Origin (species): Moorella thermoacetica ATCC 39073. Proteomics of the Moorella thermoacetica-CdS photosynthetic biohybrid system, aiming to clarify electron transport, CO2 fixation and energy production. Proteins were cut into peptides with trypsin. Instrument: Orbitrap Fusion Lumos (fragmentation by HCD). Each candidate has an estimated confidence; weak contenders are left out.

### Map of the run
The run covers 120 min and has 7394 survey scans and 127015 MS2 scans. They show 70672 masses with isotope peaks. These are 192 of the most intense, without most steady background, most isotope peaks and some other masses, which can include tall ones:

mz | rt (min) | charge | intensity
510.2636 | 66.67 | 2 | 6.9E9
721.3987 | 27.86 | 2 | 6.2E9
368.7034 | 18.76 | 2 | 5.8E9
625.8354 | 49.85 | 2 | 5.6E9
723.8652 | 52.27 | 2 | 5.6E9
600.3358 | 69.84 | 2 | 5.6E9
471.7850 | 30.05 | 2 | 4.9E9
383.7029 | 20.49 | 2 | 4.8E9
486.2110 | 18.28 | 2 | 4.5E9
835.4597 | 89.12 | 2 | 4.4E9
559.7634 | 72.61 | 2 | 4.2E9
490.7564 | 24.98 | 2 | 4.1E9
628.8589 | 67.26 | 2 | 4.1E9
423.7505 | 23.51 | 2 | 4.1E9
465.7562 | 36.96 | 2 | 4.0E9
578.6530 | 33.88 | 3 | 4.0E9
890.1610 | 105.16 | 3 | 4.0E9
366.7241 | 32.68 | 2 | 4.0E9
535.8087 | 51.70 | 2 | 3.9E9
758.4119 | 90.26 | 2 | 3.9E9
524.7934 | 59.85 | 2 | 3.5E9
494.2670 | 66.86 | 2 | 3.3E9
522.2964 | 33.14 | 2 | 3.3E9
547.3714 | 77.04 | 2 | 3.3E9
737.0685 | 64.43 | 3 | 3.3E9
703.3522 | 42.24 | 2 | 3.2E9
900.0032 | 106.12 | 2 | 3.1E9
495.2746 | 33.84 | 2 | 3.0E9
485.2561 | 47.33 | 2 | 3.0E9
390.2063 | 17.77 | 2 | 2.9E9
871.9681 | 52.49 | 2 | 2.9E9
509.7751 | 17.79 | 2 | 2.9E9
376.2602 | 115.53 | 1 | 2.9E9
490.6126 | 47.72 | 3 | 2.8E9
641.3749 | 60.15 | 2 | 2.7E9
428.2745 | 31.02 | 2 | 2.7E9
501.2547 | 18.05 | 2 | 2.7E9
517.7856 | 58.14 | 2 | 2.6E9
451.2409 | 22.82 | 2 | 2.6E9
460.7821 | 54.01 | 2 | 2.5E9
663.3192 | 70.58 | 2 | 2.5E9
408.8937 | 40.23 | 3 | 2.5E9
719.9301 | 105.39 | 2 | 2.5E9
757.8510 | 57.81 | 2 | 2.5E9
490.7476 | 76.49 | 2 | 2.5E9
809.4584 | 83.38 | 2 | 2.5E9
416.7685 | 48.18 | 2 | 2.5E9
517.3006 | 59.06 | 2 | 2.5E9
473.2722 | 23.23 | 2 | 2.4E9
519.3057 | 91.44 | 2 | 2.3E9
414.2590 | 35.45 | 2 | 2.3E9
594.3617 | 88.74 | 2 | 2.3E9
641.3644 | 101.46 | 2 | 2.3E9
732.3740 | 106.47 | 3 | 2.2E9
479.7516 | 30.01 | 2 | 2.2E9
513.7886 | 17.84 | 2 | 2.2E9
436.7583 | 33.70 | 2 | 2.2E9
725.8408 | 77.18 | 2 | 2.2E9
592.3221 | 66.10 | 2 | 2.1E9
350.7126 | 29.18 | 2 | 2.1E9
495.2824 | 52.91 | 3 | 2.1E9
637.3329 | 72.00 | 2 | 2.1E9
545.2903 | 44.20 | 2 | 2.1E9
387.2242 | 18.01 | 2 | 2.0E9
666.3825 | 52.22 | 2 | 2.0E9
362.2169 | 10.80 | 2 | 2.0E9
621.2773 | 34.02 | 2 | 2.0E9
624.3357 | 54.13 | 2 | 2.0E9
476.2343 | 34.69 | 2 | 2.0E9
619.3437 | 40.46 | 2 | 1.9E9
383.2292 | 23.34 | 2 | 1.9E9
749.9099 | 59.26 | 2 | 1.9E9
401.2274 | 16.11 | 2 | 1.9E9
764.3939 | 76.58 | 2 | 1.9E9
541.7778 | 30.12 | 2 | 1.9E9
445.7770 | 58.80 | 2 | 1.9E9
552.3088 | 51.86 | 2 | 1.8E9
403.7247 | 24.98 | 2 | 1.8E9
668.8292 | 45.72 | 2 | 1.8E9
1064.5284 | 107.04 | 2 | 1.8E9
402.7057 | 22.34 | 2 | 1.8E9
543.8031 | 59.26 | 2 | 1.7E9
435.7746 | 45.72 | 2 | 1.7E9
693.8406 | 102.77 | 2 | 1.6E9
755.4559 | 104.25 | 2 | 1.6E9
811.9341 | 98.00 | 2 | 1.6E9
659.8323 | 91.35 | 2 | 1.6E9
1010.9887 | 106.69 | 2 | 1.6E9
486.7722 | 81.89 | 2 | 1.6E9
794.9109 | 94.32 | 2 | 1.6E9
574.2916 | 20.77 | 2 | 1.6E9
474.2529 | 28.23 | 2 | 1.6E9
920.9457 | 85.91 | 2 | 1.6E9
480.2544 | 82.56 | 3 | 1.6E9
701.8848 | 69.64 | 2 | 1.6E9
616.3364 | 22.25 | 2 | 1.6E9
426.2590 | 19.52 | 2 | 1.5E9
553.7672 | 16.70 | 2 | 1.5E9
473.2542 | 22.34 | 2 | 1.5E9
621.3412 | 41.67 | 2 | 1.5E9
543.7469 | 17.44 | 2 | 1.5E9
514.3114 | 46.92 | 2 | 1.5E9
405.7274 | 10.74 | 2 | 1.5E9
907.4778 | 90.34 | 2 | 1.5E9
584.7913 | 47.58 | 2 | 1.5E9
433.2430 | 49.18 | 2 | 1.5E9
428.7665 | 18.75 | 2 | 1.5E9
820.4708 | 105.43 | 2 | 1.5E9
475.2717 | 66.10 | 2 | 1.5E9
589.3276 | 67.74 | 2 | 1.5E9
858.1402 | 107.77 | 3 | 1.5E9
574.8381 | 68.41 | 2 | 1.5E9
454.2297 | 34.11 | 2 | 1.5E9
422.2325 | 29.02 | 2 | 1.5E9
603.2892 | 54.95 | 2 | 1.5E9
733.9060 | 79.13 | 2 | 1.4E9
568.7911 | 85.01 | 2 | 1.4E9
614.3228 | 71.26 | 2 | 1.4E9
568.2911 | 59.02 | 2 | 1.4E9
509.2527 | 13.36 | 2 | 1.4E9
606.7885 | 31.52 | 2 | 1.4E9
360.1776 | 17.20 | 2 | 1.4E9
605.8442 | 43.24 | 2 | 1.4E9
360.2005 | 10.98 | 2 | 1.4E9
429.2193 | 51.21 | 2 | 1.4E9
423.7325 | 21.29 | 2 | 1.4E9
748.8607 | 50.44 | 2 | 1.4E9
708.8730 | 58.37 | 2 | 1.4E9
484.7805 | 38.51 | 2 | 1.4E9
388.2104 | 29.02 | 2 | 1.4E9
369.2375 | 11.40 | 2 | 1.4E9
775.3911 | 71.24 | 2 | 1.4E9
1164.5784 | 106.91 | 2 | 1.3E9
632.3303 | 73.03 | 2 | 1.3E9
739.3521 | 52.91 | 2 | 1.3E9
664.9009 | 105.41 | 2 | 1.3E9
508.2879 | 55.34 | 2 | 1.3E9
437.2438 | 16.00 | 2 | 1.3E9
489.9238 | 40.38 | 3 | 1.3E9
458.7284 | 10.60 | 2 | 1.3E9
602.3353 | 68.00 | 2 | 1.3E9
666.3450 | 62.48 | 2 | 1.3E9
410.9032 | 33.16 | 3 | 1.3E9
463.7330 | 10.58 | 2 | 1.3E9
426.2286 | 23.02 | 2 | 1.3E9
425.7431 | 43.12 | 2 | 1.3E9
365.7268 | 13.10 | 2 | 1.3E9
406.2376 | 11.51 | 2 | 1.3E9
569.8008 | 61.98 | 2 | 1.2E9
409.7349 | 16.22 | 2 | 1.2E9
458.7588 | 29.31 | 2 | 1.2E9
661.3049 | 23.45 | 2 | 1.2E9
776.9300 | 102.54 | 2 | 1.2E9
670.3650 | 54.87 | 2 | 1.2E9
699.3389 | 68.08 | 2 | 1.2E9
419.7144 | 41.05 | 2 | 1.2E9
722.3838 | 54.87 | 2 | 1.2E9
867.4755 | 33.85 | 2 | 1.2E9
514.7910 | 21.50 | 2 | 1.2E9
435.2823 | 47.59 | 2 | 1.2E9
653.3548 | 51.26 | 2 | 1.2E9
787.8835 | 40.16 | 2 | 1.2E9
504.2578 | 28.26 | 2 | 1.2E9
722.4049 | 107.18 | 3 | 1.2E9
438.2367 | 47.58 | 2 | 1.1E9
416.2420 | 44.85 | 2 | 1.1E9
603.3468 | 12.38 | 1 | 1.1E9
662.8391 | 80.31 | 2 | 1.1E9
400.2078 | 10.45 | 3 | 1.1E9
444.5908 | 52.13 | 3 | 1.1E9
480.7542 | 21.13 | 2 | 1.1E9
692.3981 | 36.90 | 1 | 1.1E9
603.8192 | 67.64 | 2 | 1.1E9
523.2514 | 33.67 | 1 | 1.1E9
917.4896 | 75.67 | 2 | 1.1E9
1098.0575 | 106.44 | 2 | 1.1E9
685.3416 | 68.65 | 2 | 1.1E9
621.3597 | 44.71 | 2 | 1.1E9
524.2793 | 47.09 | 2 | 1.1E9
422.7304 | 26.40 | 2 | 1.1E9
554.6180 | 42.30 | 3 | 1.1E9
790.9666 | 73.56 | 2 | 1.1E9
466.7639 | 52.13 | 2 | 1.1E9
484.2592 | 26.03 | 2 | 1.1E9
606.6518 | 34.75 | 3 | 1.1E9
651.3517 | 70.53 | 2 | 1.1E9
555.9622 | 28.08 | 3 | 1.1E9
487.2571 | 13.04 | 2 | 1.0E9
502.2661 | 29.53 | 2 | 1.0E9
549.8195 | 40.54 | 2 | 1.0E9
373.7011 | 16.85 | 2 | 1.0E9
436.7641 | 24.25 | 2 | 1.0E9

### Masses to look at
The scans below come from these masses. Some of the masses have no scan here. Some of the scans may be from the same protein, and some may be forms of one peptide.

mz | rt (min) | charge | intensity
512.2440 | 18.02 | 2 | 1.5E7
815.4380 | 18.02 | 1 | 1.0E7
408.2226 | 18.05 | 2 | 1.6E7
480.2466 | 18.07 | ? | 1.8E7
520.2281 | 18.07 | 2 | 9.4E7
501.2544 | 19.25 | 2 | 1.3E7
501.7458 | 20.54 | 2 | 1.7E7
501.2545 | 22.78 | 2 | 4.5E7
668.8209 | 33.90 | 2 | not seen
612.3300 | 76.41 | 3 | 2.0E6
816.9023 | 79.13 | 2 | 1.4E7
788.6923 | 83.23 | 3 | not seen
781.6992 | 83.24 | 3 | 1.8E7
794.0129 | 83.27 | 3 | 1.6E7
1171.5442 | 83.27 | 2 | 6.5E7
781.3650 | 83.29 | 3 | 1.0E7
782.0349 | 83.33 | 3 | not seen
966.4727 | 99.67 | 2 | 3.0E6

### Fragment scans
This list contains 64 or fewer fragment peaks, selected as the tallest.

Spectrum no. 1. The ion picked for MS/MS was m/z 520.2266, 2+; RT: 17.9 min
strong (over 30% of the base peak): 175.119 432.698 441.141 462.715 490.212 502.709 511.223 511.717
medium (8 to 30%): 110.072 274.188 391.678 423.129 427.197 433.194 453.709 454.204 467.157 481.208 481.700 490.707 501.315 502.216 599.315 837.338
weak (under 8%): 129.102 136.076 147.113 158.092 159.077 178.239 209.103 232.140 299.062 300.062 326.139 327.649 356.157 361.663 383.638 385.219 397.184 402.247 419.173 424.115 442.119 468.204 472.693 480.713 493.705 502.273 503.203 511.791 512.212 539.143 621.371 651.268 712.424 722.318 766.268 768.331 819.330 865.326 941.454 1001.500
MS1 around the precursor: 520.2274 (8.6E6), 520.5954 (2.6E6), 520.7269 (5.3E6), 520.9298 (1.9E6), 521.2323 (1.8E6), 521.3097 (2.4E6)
Peak assignments: y1 +R = 175.119, y2 +V = 274.188, y3 +Q = 402.247, y4 +V = 501.315, y5^2 +D(+37.95) = 327.649, y6^2 +G = 356.157, y7^2 +A = 391.678, y8^2 +A = 427.197, y9^2 +A = 462.715, b6 = 539.143, b8 +VQ = 766.268, y1-17 = 158.092, y3-17 = 385.219, y9-18^2 = 453.709, y9-17^2 = 454.204, a2 = 159.077, parent-18^2 = 511.223, parent-17^2 = 511.717
Suggested sequence: DAAAGDVQVR plus a calcium ion in place of two protons (+37.947 Da), site not determined
ID confidence: 0.90
From: Copper amine oxidase-like protein (Moth_2343, Q2RG10)

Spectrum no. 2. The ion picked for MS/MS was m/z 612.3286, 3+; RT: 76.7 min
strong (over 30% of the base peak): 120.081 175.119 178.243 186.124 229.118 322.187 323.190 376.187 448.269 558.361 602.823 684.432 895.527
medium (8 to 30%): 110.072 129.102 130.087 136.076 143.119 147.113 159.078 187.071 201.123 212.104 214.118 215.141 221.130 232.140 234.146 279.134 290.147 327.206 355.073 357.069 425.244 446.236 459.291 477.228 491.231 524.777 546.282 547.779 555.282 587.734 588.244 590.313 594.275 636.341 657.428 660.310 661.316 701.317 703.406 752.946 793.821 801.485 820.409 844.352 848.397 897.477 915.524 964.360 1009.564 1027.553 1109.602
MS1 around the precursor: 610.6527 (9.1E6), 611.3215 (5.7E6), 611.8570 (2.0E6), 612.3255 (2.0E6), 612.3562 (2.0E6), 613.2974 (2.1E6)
Peak assignments: y1 +K = 147.113, y5 = 459.291, y6 +V = 558.361, y7 +V = 657.428, y9 +GS = 801.485, y10 +N = 915.524, y1-18 = 129.102, y1-17 = 130.087, y2-17 = 201.123, y11-17 = 1027.553, F immonium = 120.081
Suggested sequence: FSNASGILENGSVVAAVAK picked at isotope +1
ID confidence: 0.85
From: Copper amine oxidase-like protein (Moth_2343, Q2RG10)

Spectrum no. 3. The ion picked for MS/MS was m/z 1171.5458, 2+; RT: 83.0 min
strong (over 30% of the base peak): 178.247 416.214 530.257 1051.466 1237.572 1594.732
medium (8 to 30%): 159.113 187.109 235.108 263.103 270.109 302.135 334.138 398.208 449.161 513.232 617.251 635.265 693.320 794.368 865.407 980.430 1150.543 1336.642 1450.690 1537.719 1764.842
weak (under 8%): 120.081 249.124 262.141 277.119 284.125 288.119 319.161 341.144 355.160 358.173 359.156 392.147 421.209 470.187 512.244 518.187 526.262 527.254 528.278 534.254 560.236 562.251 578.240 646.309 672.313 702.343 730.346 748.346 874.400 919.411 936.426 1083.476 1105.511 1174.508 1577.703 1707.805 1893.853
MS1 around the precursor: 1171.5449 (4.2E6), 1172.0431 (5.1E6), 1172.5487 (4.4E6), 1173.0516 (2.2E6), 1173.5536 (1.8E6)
Peak assignments: y2 +DK = 262.141, y3 +G = 319.161, y4 +P = 416.214, y5 +N = 530.257, y6 +Y = 693.320, y7 +T = 794.368, y8 +A = 865.407, y9 +D = 980.430, y10 +A = 1051.466, y11 +V = 1150.543, y12 +S = 1237.572, y13 +V = 1336.642, y14 +N = 1450.690, y15 +S = 1537.719, y16 +G = 1594.732, y17 +I = 1707.805, y18 +G = 1764.842, y19 +E = 1893.853, b2 +SV = 187.109, b3 +D = 302.135, b5 +FE = 578.240, b6 +G = 635.265, b7 +I = 748.346, b11 = 1105.511, y4-18 = 398.208, y5-18 = 512.244, y5-17 = 513.232, y16-17 = 1577.703, b3-18 = 284.125, b5-18 = 560.236, b6-18 = 617.251, b7-18 = 730.346, b9-18 = 874.400, a2 = 159.113, int DF-28 = 235.108, int FE-28 = 249.124, int DF = 263.103, int PGD = 270.109, int FE = 277.119, int DAT = 288.119, int FEG = 334.138, int GSNV = 358.173, int ADAT = 359.156, int DFE = 392.147, F immonium = 120.081
Suggested sequence: SVDFEGIGSNVSVADATYNPGDK
ID confidence: 0.99
From: Copper amine oxidase-like protein (Moth_2343, Q2RG10)

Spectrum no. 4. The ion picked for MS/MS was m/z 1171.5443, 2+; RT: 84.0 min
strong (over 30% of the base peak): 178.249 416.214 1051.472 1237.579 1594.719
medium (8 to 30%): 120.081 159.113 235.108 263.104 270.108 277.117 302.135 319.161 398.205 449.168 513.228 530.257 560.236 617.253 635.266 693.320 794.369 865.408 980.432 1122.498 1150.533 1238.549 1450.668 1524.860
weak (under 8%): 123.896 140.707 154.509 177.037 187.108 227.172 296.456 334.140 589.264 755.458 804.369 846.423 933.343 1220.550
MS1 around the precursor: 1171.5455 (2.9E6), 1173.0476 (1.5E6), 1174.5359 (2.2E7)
The same precursor as scan 3. Recurring here: scan 3's y6, y7, y8, y9, y10, y11, y12 and y14.
Peak assignments: y3 +GDK = 319.161, y4 +P = 416.214, y5 +N = 530.257, y6 +Y = 693.320, y7 +T = 794.369, y8 +A = 865.408, y9 +D = 980.432, y10 +A = 1051.472, y11 +V = 1150.533, y12 +S = 1237.579, y14 +NV = 1450.668, b2 +SV = 187.108, b3 +D = 302.135, b6 +FEG = 635.266, y4-18 = 398.205, y5-17 = 513.228, y12-17 = 1220.550, b5-18 = 560.236, b6-18 = 617.253, a2 = 159.113, int DF-28 = 235.108, int DF = 263.104, int PGD = 270.108, int FE = 277.117, int FEG = 334.140, int DFEG = 449.168, F immonium = 120.081
Suggested sequence: SVDFEGIGSNVSVADATYNPGDK
ID confidence: 0.99
From: Copper amine oxidase-like protein (Moth_2343, Q2RG10)

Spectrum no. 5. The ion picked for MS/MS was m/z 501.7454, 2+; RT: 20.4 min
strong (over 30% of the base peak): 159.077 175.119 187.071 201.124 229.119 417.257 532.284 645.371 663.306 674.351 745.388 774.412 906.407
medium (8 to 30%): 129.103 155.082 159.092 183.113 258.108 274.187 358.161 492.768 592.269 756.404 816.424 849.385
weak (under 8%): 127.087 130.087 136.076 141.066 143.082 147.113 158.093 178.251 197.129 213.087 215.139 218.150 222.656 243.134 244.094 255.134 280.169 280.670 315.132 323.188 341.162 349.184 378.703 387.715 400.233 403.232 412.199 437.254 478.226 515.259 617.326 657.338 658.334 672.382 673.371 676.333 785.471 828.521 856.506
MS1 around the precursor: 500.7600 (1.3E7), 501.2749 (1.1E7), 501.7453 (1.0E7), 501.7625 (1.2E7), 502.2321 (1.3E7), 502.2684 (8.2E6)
Peak assignments: y1 +R = 175.119, y2 +V = 274.187, y3 +Q(+0.98) = 403.232, y5 +DV = 617.326, y6 +G = 674.351, y7 +A = 745.388, y8 +A = 816.424, b2 +DA = 187.071, b3 +A = 258.108, y1-17 = 158.093, a2 = 159.077, int AGD = 244.094, int AAGD = 315.132
Suggested sequence: DAAAGDVQ(+0.98)VR
ID confidence: 0.99
From: Copper amine oxidase-like protein (Moth_2343, Q2RG10)

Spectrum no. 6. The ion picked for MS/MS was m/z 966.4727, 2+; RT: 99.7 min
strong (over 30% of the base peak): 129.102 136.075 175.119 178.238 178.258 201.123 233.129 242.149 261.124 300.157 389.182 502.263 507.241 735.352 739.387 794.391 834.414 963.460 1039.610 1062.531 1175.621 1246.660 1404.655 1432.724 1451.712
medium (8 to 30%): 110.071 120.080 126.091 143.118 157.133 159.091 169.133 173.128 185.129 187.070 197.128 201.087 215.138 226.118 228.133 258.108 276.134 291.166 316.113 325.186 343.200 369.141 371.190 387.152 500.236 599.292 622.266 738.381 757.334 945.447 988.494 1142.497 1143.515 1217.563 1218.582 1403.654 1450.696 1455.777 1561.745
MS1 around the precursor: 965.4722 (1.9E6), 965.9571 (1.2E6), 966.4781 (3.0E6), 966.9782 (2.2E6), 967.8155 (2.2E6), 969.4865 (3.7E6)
Peak assignments: y3 +GSK = 291.166, y5 +SE = 507.241, y6 +D = 622.266, y7 +L = 735.352, y8 +V = 834.414, y9 +E = 963.460, y10 +V = 1062.531, y11 +I = 1175.621, y12 +A = 1246.660, y14 +GE = 1432.724, y15 +E = 1561.745, b2 +LA = 185.129, b3 +D = 300.157, b4 +A = 371.190, b5 +E = 500.236, b8 +GEA = 757.334, y1-18 = 129.102, y9-18 = 945.447, a2 = 157.133, a4 = 343.200, int ADA = 258.108, int DAE = 316.113, int ADAE = 387.152
Suggested sequence: LADAEGEAIVEVLDSEGSK
ID confidence: 0.99
From: Copper amine oxidase-like protein (Moth_2343, Q2RG10)

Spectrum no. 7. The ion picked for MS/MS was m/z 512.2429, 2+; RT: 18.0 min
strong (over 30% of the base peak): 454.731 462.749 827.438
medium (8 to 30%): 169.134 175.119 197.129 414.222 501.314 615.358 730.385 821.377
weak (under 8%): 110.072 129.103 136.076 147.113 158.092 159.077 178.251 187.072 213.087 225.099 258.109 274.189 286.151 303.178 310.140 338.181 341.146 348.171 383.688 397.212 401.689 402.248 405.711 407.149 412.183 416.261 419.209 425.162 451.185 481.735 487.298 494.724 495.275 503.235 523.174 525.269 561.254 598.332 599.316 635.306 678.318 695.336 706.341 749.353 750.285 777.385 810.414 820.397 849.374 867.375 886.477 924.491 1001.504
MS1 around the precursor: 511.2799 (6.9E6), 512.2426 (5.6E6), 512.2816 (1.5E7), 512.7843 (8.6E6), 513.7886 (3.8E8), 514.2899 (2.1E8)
Against scan 1, the neutral mass is about 15.97 Da lighter. Shared peaks include that scan's y1, y2, y3 and y4. Shifted by that mass, divided by the ion's charge: scan 1's b6 to 523.174, y6^2 to 348.171, y7^2 to 383.688, y8^2 to 419.209, y9^2 to 454.731.
Peak assignments: y1 +R = 175.119, y2 +V = 274.189, y3 +Q = 402.248, y4 +V = 501.314, y6 +GD(+21.98) = 695.336, y6^2 = 348.171, y7^2 +A = 383.688, y8^2 +A = 419.209, y9^2 +A = 454.731, b2 +DA = 187.072, b3 +A = 258.109, b6 +AGD(+21.98) = 523.174, b9 +VQV = 849.374, y1-17 = 158.092, y6-17 = 678.318, y7-17 = 749.353, y8-17 = 820.397, a2 = 159.077, a9 = 821.377, parent-18^2 = 503.235
Suggested sequence: DAAAGDVQVR plus a sodium ion in place of a proton (+21.982 Da), site not determined
ID confidence: 0.90
From: Copper amine oxidase-like protein (Moth_2343, Q2RG10)

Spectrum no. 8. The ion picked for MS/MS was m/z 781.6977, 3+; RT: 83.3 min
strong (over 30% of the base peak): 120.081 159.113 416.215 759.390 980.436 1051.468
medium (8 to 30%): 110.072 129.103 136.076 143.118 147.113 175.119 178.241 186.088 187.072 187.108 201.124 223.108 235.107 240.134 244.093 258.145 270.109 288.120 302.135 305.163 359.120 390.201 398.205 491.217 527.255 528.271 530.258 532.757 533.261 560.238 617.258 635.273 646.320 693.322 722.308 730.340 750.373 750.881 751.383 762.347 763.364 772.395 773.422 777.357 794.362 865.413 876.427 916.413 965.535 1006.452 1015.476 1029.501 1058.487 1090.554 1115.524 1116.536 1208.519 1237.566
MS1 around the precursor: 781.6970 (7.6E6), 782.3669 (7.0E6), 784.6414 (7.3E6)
Peak assignments: y1 +K = 147.113, y4 +PGD = 416.215, y5 +N = 530.258, y6 +Y = 693.322, y7 +T = 794.362, y8 +A = 865.413, y9 +D = 980.436, y10 +A = 1051.468, y12 +SV = 1237.566, b2 +SV = 187.108, b3 +D = 302.135, b6 +FEG = 635.273, b10 = 1006.452, y1-18 = 129.103, y4-18 = 398.205, b5-18 = 560.238, b6-18 = 617.258, b7-18 = 730.340, a2 = 159.113, int EG = 187.072, int IGS-18 = 240.134, int IGS = 258.145, int PGD = 270.109, int DAT = 288.120, int VDFE = 491.217, F immonium = 120.081, Y immonium = 136.076
Suggested sequence: SVDFEGIGSNVSVADATYNPGDK picked at isotope +1
ID confidence: 0.98
From: Copper amine oxidase-like protein (Moth_2343, Q2RG10)

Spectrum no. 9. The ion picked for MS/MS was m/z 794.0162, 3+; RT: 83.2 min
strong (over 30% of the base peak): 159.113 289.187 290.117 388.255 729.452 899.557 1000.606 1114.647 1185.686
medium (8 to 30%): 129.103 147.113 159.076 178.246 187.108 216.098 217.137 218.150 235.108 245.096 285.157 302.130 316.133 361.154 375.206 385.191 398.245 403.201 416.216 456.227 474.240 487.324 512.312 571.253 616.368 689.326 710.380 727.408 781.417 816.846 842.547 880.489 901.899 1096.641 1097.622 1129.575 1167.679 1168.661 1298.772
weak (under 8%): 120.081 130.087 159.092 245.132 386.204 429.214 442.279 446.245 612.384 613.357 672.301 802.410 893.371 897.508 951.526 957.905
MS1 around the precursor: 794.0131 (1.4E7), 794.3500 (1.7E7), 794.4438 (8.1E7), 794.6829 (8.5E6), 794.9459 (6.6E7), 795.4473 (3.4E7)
Peak assignments: y1 +K = 147.113, y4 +PGD = 416.216, y16^2 = 816.846, y18^2 +GI = 901.899, b2 +SV = 187.108, b3 +D = 302.130, y1-18 = 129.103, y1-17 = 130.087, y18-17^2 = 893.371, y19-17^2 = 957.905, a2 = 159.113, F immonium = 120.081
Suggested sequence: SVDFEGIGSNVSVADATYNPGDK with a potassium ion in place of a proton (+37.956 Da) (unlocalised)
ID confidence: 0.30
From: Copper amine oxidase-like protein (Moth_2343, Q2RG10), if the peptide is right

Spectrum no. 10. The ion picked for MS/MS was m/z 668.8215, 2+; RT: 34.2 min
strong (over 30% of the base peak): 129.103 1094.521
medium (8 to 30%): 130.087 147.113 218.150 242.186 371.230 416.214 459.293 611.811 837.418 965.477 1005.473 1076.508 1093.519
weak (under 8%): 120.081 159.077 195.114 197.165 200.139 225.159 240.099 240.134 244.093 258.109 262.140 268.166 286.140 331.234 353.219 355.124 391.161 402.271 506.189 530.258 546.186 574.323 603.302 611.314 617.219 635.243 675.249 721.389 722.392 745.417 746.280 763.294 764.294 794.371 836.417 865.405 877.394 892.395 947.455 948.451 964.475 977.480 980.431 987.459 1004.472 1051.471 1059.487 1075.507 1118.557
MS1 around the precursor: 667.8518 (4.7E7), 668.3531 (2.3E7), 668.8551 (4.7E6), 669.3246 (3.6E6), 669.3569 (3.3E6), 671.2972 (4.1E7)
Compared with scan 4, the neutral mass is about 1005.45 Da lighter. Shared peaks include scan 4's y4, y5, y7, y8, y9 and y10.
Peak assignments: y1 +K = 147.113, y2 +D = 262.140, y4 +PG = 416.214, y5 +N = 530.258, y7 +TY = 794.371, y8 +A = 865.405, y9 +D = 980.431, y10 +A = 1051.471, b11 = 1075.507, y1-18 = 129.103, y1-17 = 130.087, b3-18 = 268.166
Suggested sequence: VSVADATYNPGDK
ID confidence: 0.90
From: Copper amine oxidase-like protein (Moth_2343, Q2RG10)

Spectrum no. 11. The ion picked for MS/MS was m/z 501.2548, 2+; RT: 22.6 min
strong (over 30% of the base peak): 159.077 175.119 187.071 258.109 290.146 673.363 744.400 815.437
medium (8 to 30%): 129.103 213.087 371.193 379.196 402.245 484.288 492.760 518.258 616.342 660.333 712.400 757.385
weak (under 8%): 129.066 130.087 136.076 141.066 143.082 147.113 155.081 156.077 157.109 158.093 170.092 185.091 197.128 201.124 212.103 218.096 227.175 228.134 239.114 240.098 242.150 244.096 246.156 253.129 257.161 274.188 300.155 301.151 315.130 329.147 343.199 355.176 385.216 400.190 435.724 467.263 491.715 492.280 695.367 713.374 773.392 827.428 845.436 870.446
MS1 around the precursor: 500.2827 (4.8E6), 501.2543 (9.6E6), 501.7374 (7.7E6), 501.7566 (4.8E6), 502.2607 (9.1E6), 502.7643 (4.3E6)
Against scan 5, this peptide measures about 0.98 Da lighter. Shared peaks include scan 5's b2, b3, y1 and y2. Shifted by that mass: scan 5's y3 to 402.245, y5 to 616.342, y6 to 673.363, y7 to 744.400, y8 to 815.437.
Peak assignments: y1 +R = 175.119, y2 +V = 274.188, y3 +Q = 402.245, y5 +DV = 616.342, y6 +G = 673.363, y7 +A = 744.400, y8 +A = 815.437, b2 +DA = 187.071, b3 +A = 258.109, b4 +A = 329.147, y1-18 = 157.109, y1-17 = 158.093, y2-17 = 257.161, y3-17 = 385.216, y4-17 = 484.288, b3-18 = 240.098, a2 = 159.077, a4 = 301.151, int AG = 129.066, int AA = 143.082, int VQ = 228.134, int AAGD = 315.130
Suggested sequence: DAAAGDVQVR
ID confidence: 0.99
From: Copper amine oxidase-like protein (Moth_2343, Q2RG10)

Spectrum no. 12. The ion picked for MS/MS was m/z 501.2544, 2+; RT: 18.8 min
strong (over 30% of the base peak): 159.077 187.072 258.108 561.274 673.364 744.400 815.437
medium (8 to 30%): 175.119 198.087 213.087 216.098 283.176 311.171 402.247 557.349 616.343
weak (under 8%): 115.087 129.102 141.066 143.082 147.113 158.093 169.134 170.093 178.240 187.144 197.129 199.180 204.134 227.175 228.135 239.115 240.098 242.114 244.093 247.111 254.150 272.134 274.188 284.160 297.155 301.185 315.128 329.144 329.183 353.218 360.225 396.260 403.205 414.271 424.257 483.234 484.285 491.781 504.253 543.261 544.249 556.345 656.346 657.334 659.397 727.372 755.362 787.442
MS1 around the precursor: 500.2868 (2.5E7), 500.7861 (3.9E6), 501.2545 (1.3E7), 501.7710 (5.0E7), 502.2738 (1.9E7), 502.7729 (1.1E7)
The same precursor as scan 11, but 4 min earlier. The peaks in common include that scan's b4, y1, y2, y3, y5, y6, y7 and y8.
Peak assignments: y1 +R = 175.119, y2 +V = 274.188, y3 +Q = 402.247, y5 +DV = 616.343, y6 +G = 673.364, y7 +A = 744.400, y8 +A = 815.437, b2 +DA = 187.072, b3 +A = 258.108, b4 +A = 329.144, y1-17 = 158.093, y4-17 = 484.285, y7-17 = 727.372, b3-18 = 240.098, a2 = 159.077, int AA-28 = 115.087, int AA = 143.082, int VQ = 228.135, int AGD = 244.093, int AAGD = 315.128
Suggested sequence: DAAAGDVQVR
ID confidence: 0.99
From: Copper amine oxidase-like protein (Moth_2343, Q2RG10)
Looks chimeric with: GGTILGTNNR (2+), giving b3 = 216.098, b4 = 329.183, y3 = 403.205, y4 = 504.253, y5 = 561.274, y7 = 787.442

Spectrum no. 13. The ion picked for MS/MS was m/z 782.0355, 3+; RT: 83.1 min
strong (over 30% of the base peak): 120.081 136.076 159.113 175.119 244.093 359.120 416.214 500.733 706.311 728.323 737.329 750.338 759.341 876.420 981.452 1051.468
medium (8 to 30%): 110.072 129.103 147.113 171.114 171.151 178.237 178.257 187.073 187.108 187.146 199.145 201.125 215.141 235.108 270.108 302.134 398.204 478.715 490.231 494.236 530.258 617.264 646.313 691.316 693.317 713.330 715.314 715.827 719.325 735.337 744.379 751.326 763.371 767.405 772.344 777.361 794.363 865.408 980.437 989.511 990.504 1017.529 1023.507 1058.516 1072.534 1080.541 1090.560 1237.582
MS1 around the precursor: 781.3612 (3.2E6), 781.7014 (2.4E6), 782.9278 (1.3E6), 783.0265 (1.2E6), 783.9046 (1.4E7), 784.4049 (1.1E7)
Peak assignments: y1 +K = 147.113, y4 +PGD = 416.214, y5 +N = 530.258, y6 +Y = 693.317, y7 +T = 794.363, y8 +A = 865.408, y9 +D = 980.437, y10 +A = 1051.468, y12 +SV = 1237.582, b2 +SV = 187.108, b3 +D = 302.134, y1-18 = 129.103, y4-18 = 398.204, b6-18 = 617.264, a2 = 159.113, int PGD = 270.108, F immonium = 120.081, Y immonium = 136.076
Suggested sequence: SVDFEGIGSNVSVADATYNPGDK picked at isotope +2
ID confidence: 0.99
From: Copper amine oxidase-like protein (Moth_2343, Q2RG10)

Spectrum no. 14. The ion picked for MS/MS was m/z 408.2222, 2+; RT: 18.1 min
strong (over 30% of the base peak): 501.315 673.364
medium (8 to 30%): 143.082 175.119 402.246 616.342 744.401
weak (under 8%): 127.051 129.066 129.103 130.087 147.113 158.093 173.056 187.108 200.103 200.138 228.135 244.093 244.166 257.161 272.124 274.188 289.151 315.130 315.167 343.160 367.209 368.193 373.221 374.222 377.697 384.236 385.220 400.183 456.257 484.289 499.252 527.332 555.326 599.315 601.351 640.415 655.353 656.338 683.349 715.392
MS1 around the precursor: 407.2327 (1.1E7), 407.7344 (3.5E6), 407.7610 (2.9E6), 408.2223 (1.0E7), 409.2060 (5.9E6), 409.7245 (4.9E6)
Relative to scan 12, this peptide measures about 186.06 Da lighter. Recurring here: that scan's y1, y2, y3, y5, y6 and y7. Shifted by that mass: scan 12's b4 to 143.082 (b2 here).
Peak assignments: y1 +R = 175.119, y2 +V = 274.188, y3 +Q = 402.246, y4 +V = 501.315, y5 +D = 616.342, y6 +G = 673.364, y7 +A = 744.401, b2 +AA = 143.082, b3 +G = 200.103, b4 +D = 315.130, y1-17 = 158.093, y2-17 = 257.161, y3-18 = 384.236, y3-17 = 385.220, y4-17 = 484.289, y5-17 = 599.315, y6-18 = 655.353, y6-17 = 656.338, int AG = 129.066, int GD = 173.056, int VQ-28 = 200.138, int VQ = 228.135, int AGD = 244.093, int GDV = 272.124, int DVQ = 343.160, int GDVQ = 400.183
Suggested sequence: AAGDVQVR
ID confidence: 0.99
From: Copper amine oxidase-like protein (Moth_2343, Q2RG10)

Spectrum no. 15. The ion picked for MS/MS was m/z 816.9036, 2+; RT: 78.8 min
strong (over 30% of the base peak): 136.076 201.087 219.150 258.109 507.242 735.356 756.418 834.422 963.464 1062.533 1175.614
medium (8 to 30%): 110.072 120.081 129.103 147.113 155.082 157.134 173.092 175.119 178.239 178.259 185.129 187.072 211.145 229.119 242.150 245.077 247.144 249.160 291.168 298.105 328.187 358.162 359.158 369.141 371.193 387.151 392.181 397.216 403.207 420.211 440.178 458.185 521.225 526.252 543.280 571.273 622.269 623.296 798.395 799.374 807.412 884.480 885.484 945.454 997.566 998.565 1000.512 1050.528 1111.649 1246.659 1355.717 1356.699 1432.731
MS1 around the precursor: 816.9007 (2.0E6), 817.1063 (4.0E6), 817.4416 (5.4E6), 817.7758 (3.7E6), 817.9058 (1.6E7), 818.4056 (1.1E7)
Relative to scan 6, the neutral mass is about 299.14 Da lighter. Recurring here: that scan's y6, y7, y8, y9, y10, y11, y12 and y14. Shifted by that mass: scan 6's b8 to 458.185 (b5 here).
Peak assignments: y1 +K = 147.113, y3 +GS = 291.168, y4 +E = 420.211, y5 +S = 507.242, y6 +D = 622.269, y7 +L = 735.356, y8 +V = 834.422, y9 +E = 963.464, y10 +V = 1062.533, y11 +I = 1175.614, y12 +A = 1246.659, y14 +GE = 1432.731, b2 +AE = 201.087, b3 +G = 258.109, b4 +E = 387.151, b5 +A = 458.185, b6 +I = 571.273, y1-18 = 129.103, y9-18 = 945.454, b4-18 = 369.141, b5-18 = 440.178, a2 = 173.092, a4 = 359.158, a6 = 543.280, int AI-28 = 157.134, int AI = 185.129, int EG = 187.072, int VE = 229.119, int VEV = 328.187, int GEAI = 371.193
Suggested sequence: AEGEAIVEVLDSEGSK
ID confidence: 0.99
From: Copper amine oxidase-like protein (Moth_2343, Q2RG10)

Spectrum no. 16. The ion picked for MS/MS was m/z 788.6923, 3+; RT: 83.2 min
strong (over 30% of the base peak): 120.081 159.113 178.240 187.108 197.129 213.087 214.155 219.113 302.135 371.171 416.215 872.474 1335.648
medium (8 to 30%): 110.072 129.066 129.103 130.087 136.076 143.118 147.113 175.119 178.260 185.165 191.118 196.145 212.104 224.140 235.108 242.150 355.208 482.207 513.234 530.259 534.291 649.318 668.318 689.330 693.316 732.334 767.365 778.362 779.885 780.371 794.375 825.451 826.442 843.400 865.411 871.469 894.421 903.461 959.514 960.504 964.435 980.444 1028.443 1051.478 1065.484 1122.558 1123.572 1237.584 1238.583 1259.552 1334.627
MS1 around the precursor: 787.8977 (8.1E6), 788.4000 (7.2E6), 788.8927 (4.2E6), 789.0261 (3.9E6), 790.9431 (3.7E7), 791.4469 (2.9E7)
Compared with scan 3, the neutral mass is about 21.98 Da heavier. Recurring here: scan 3's y4, y5, y6, y7, y8, y9, y10 and y12.
Peak assignments: y1 +K = 147.113, y4 +PGD = 416.215, y5 +N = 530.259, y6 +Y = 693.316, y7 +T = 794.375, y8 +A = 865.411, y9 +D = 980.444, y10 +A = 1051.478, y12 +SV = 1237.584, b2 +SV = 187.108, b3 +D = 302.135, b10 = 1028.443, y1-18 = 129.103, y1-17 = 130.087, y5-17 = 513.234, y9-17^2 = 482.207, a2 = 159.113, F immonium = 120.081, Y immonium = 136.076, y12+i = 1238.583
Suggested sequence: SVDFEGIGSNVSVADATYNPGDK with a sodium ion in place of a proton (+21.982 Da) (unlocalised)
ID confidence: 0.90
From: Copper amine oxidase-like protein (Moth_2343, Q2RG10)

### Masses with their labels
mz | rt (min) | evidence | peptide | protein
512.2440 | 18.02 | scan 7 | DAAAGDVQVR + a sodium ion in place of a proton (+21.982 Da) (site open) | Copper amine oxidase-like protein (Q2RG10)
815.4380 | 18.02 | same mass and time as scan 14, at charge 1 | AAGDVQVR | Copper amine oxidase-like protein (Q2RG10)
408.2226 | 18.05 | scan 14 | AAGDVQVR | Copper amine oxidase-like protein (Q2RG10)
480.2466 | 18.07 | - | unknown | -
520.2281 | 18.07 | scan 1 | DAAAGDVQVR, carrying a calcium ion in place of two protons (+37.947 Da) at an undetermined site | Copper amine oxidase-like protein (Q2RG10)
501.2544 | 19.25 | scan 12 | DAAAGDVQVR | Copper amine oxidase-like protein (Q2RG10)
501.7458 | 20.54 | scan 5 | DAAAGDVQ(+0.98)VR | Copper amine oxidase-like protein (Q2RG10)
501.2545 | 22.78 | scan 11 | DAAAGDVQVR | Copper amine oxidase-like protein (Q2RG10)
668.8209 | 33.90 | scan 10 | VSVADATYNPGDK | Copper amine oxidase-like protein (Q2RG10)
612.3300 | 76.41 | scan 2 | FSNASGILENGSVVAAVAK picked at isotope +1 | Copper amine oxidase-like protein (Q2RG10)
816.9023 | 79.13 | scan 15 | AEGEAIVEVLDSEGSK | Copper amine oxidase-like protein (Q2RG10)
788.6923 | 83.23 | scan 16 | SVDFEGIGSNVSVADATYNPGDK, carrying a sodium ion in place of a proton (+21.982 Da) at an undetermined site | Copper amine oxidase-like protein (Q2RG10)
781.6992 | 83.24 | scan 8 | SVDFEGIGSNVSVADATYNPGDK picked at isotope +1 | Copper amine oxidase-like protein (Q2RG10)
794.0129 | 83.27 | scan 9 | SVDFEGIGSNVSVADATYNPGDK with a potassium ion in place of a proton (+37.956 Da) (unlocalised) (only a guess) | Copper amine oxidase-like protein (Q2RG10), if the peptide is right
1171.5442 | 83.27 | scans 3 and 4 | SVDFEGIGSNVSVADATYNPGDK | Copper amine oxidase-like protein (Q2RG10)
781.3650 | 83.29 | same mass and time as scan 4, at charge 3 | SVDFEGIGSNVSVADATYNPGDK | Copper amine oxidase-like protein (Q2RG10)
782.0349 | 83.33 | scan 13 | SVDFEGIGSNVSVADATYNPGDK picked at isotope +2 | Copper amine oxidase-like protein (Q2RG10)
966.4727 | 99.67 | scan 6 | LADAEGEAIVEVLDSEGSK | Copper amine oxidase-like protein (Q2RG10)

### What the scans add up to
- Scans 1, 2, 3, 4, 5, 6, 7, 8, 10, 11, 12, 13, 14, 15 and 16: 7 peptides of Copper amine oxidase-like protein (Moth_2343, Q2RG10). These scans cover residues 67-85, 90-112 and 139-167 of its 751 residues. Scan 9 may belong here too.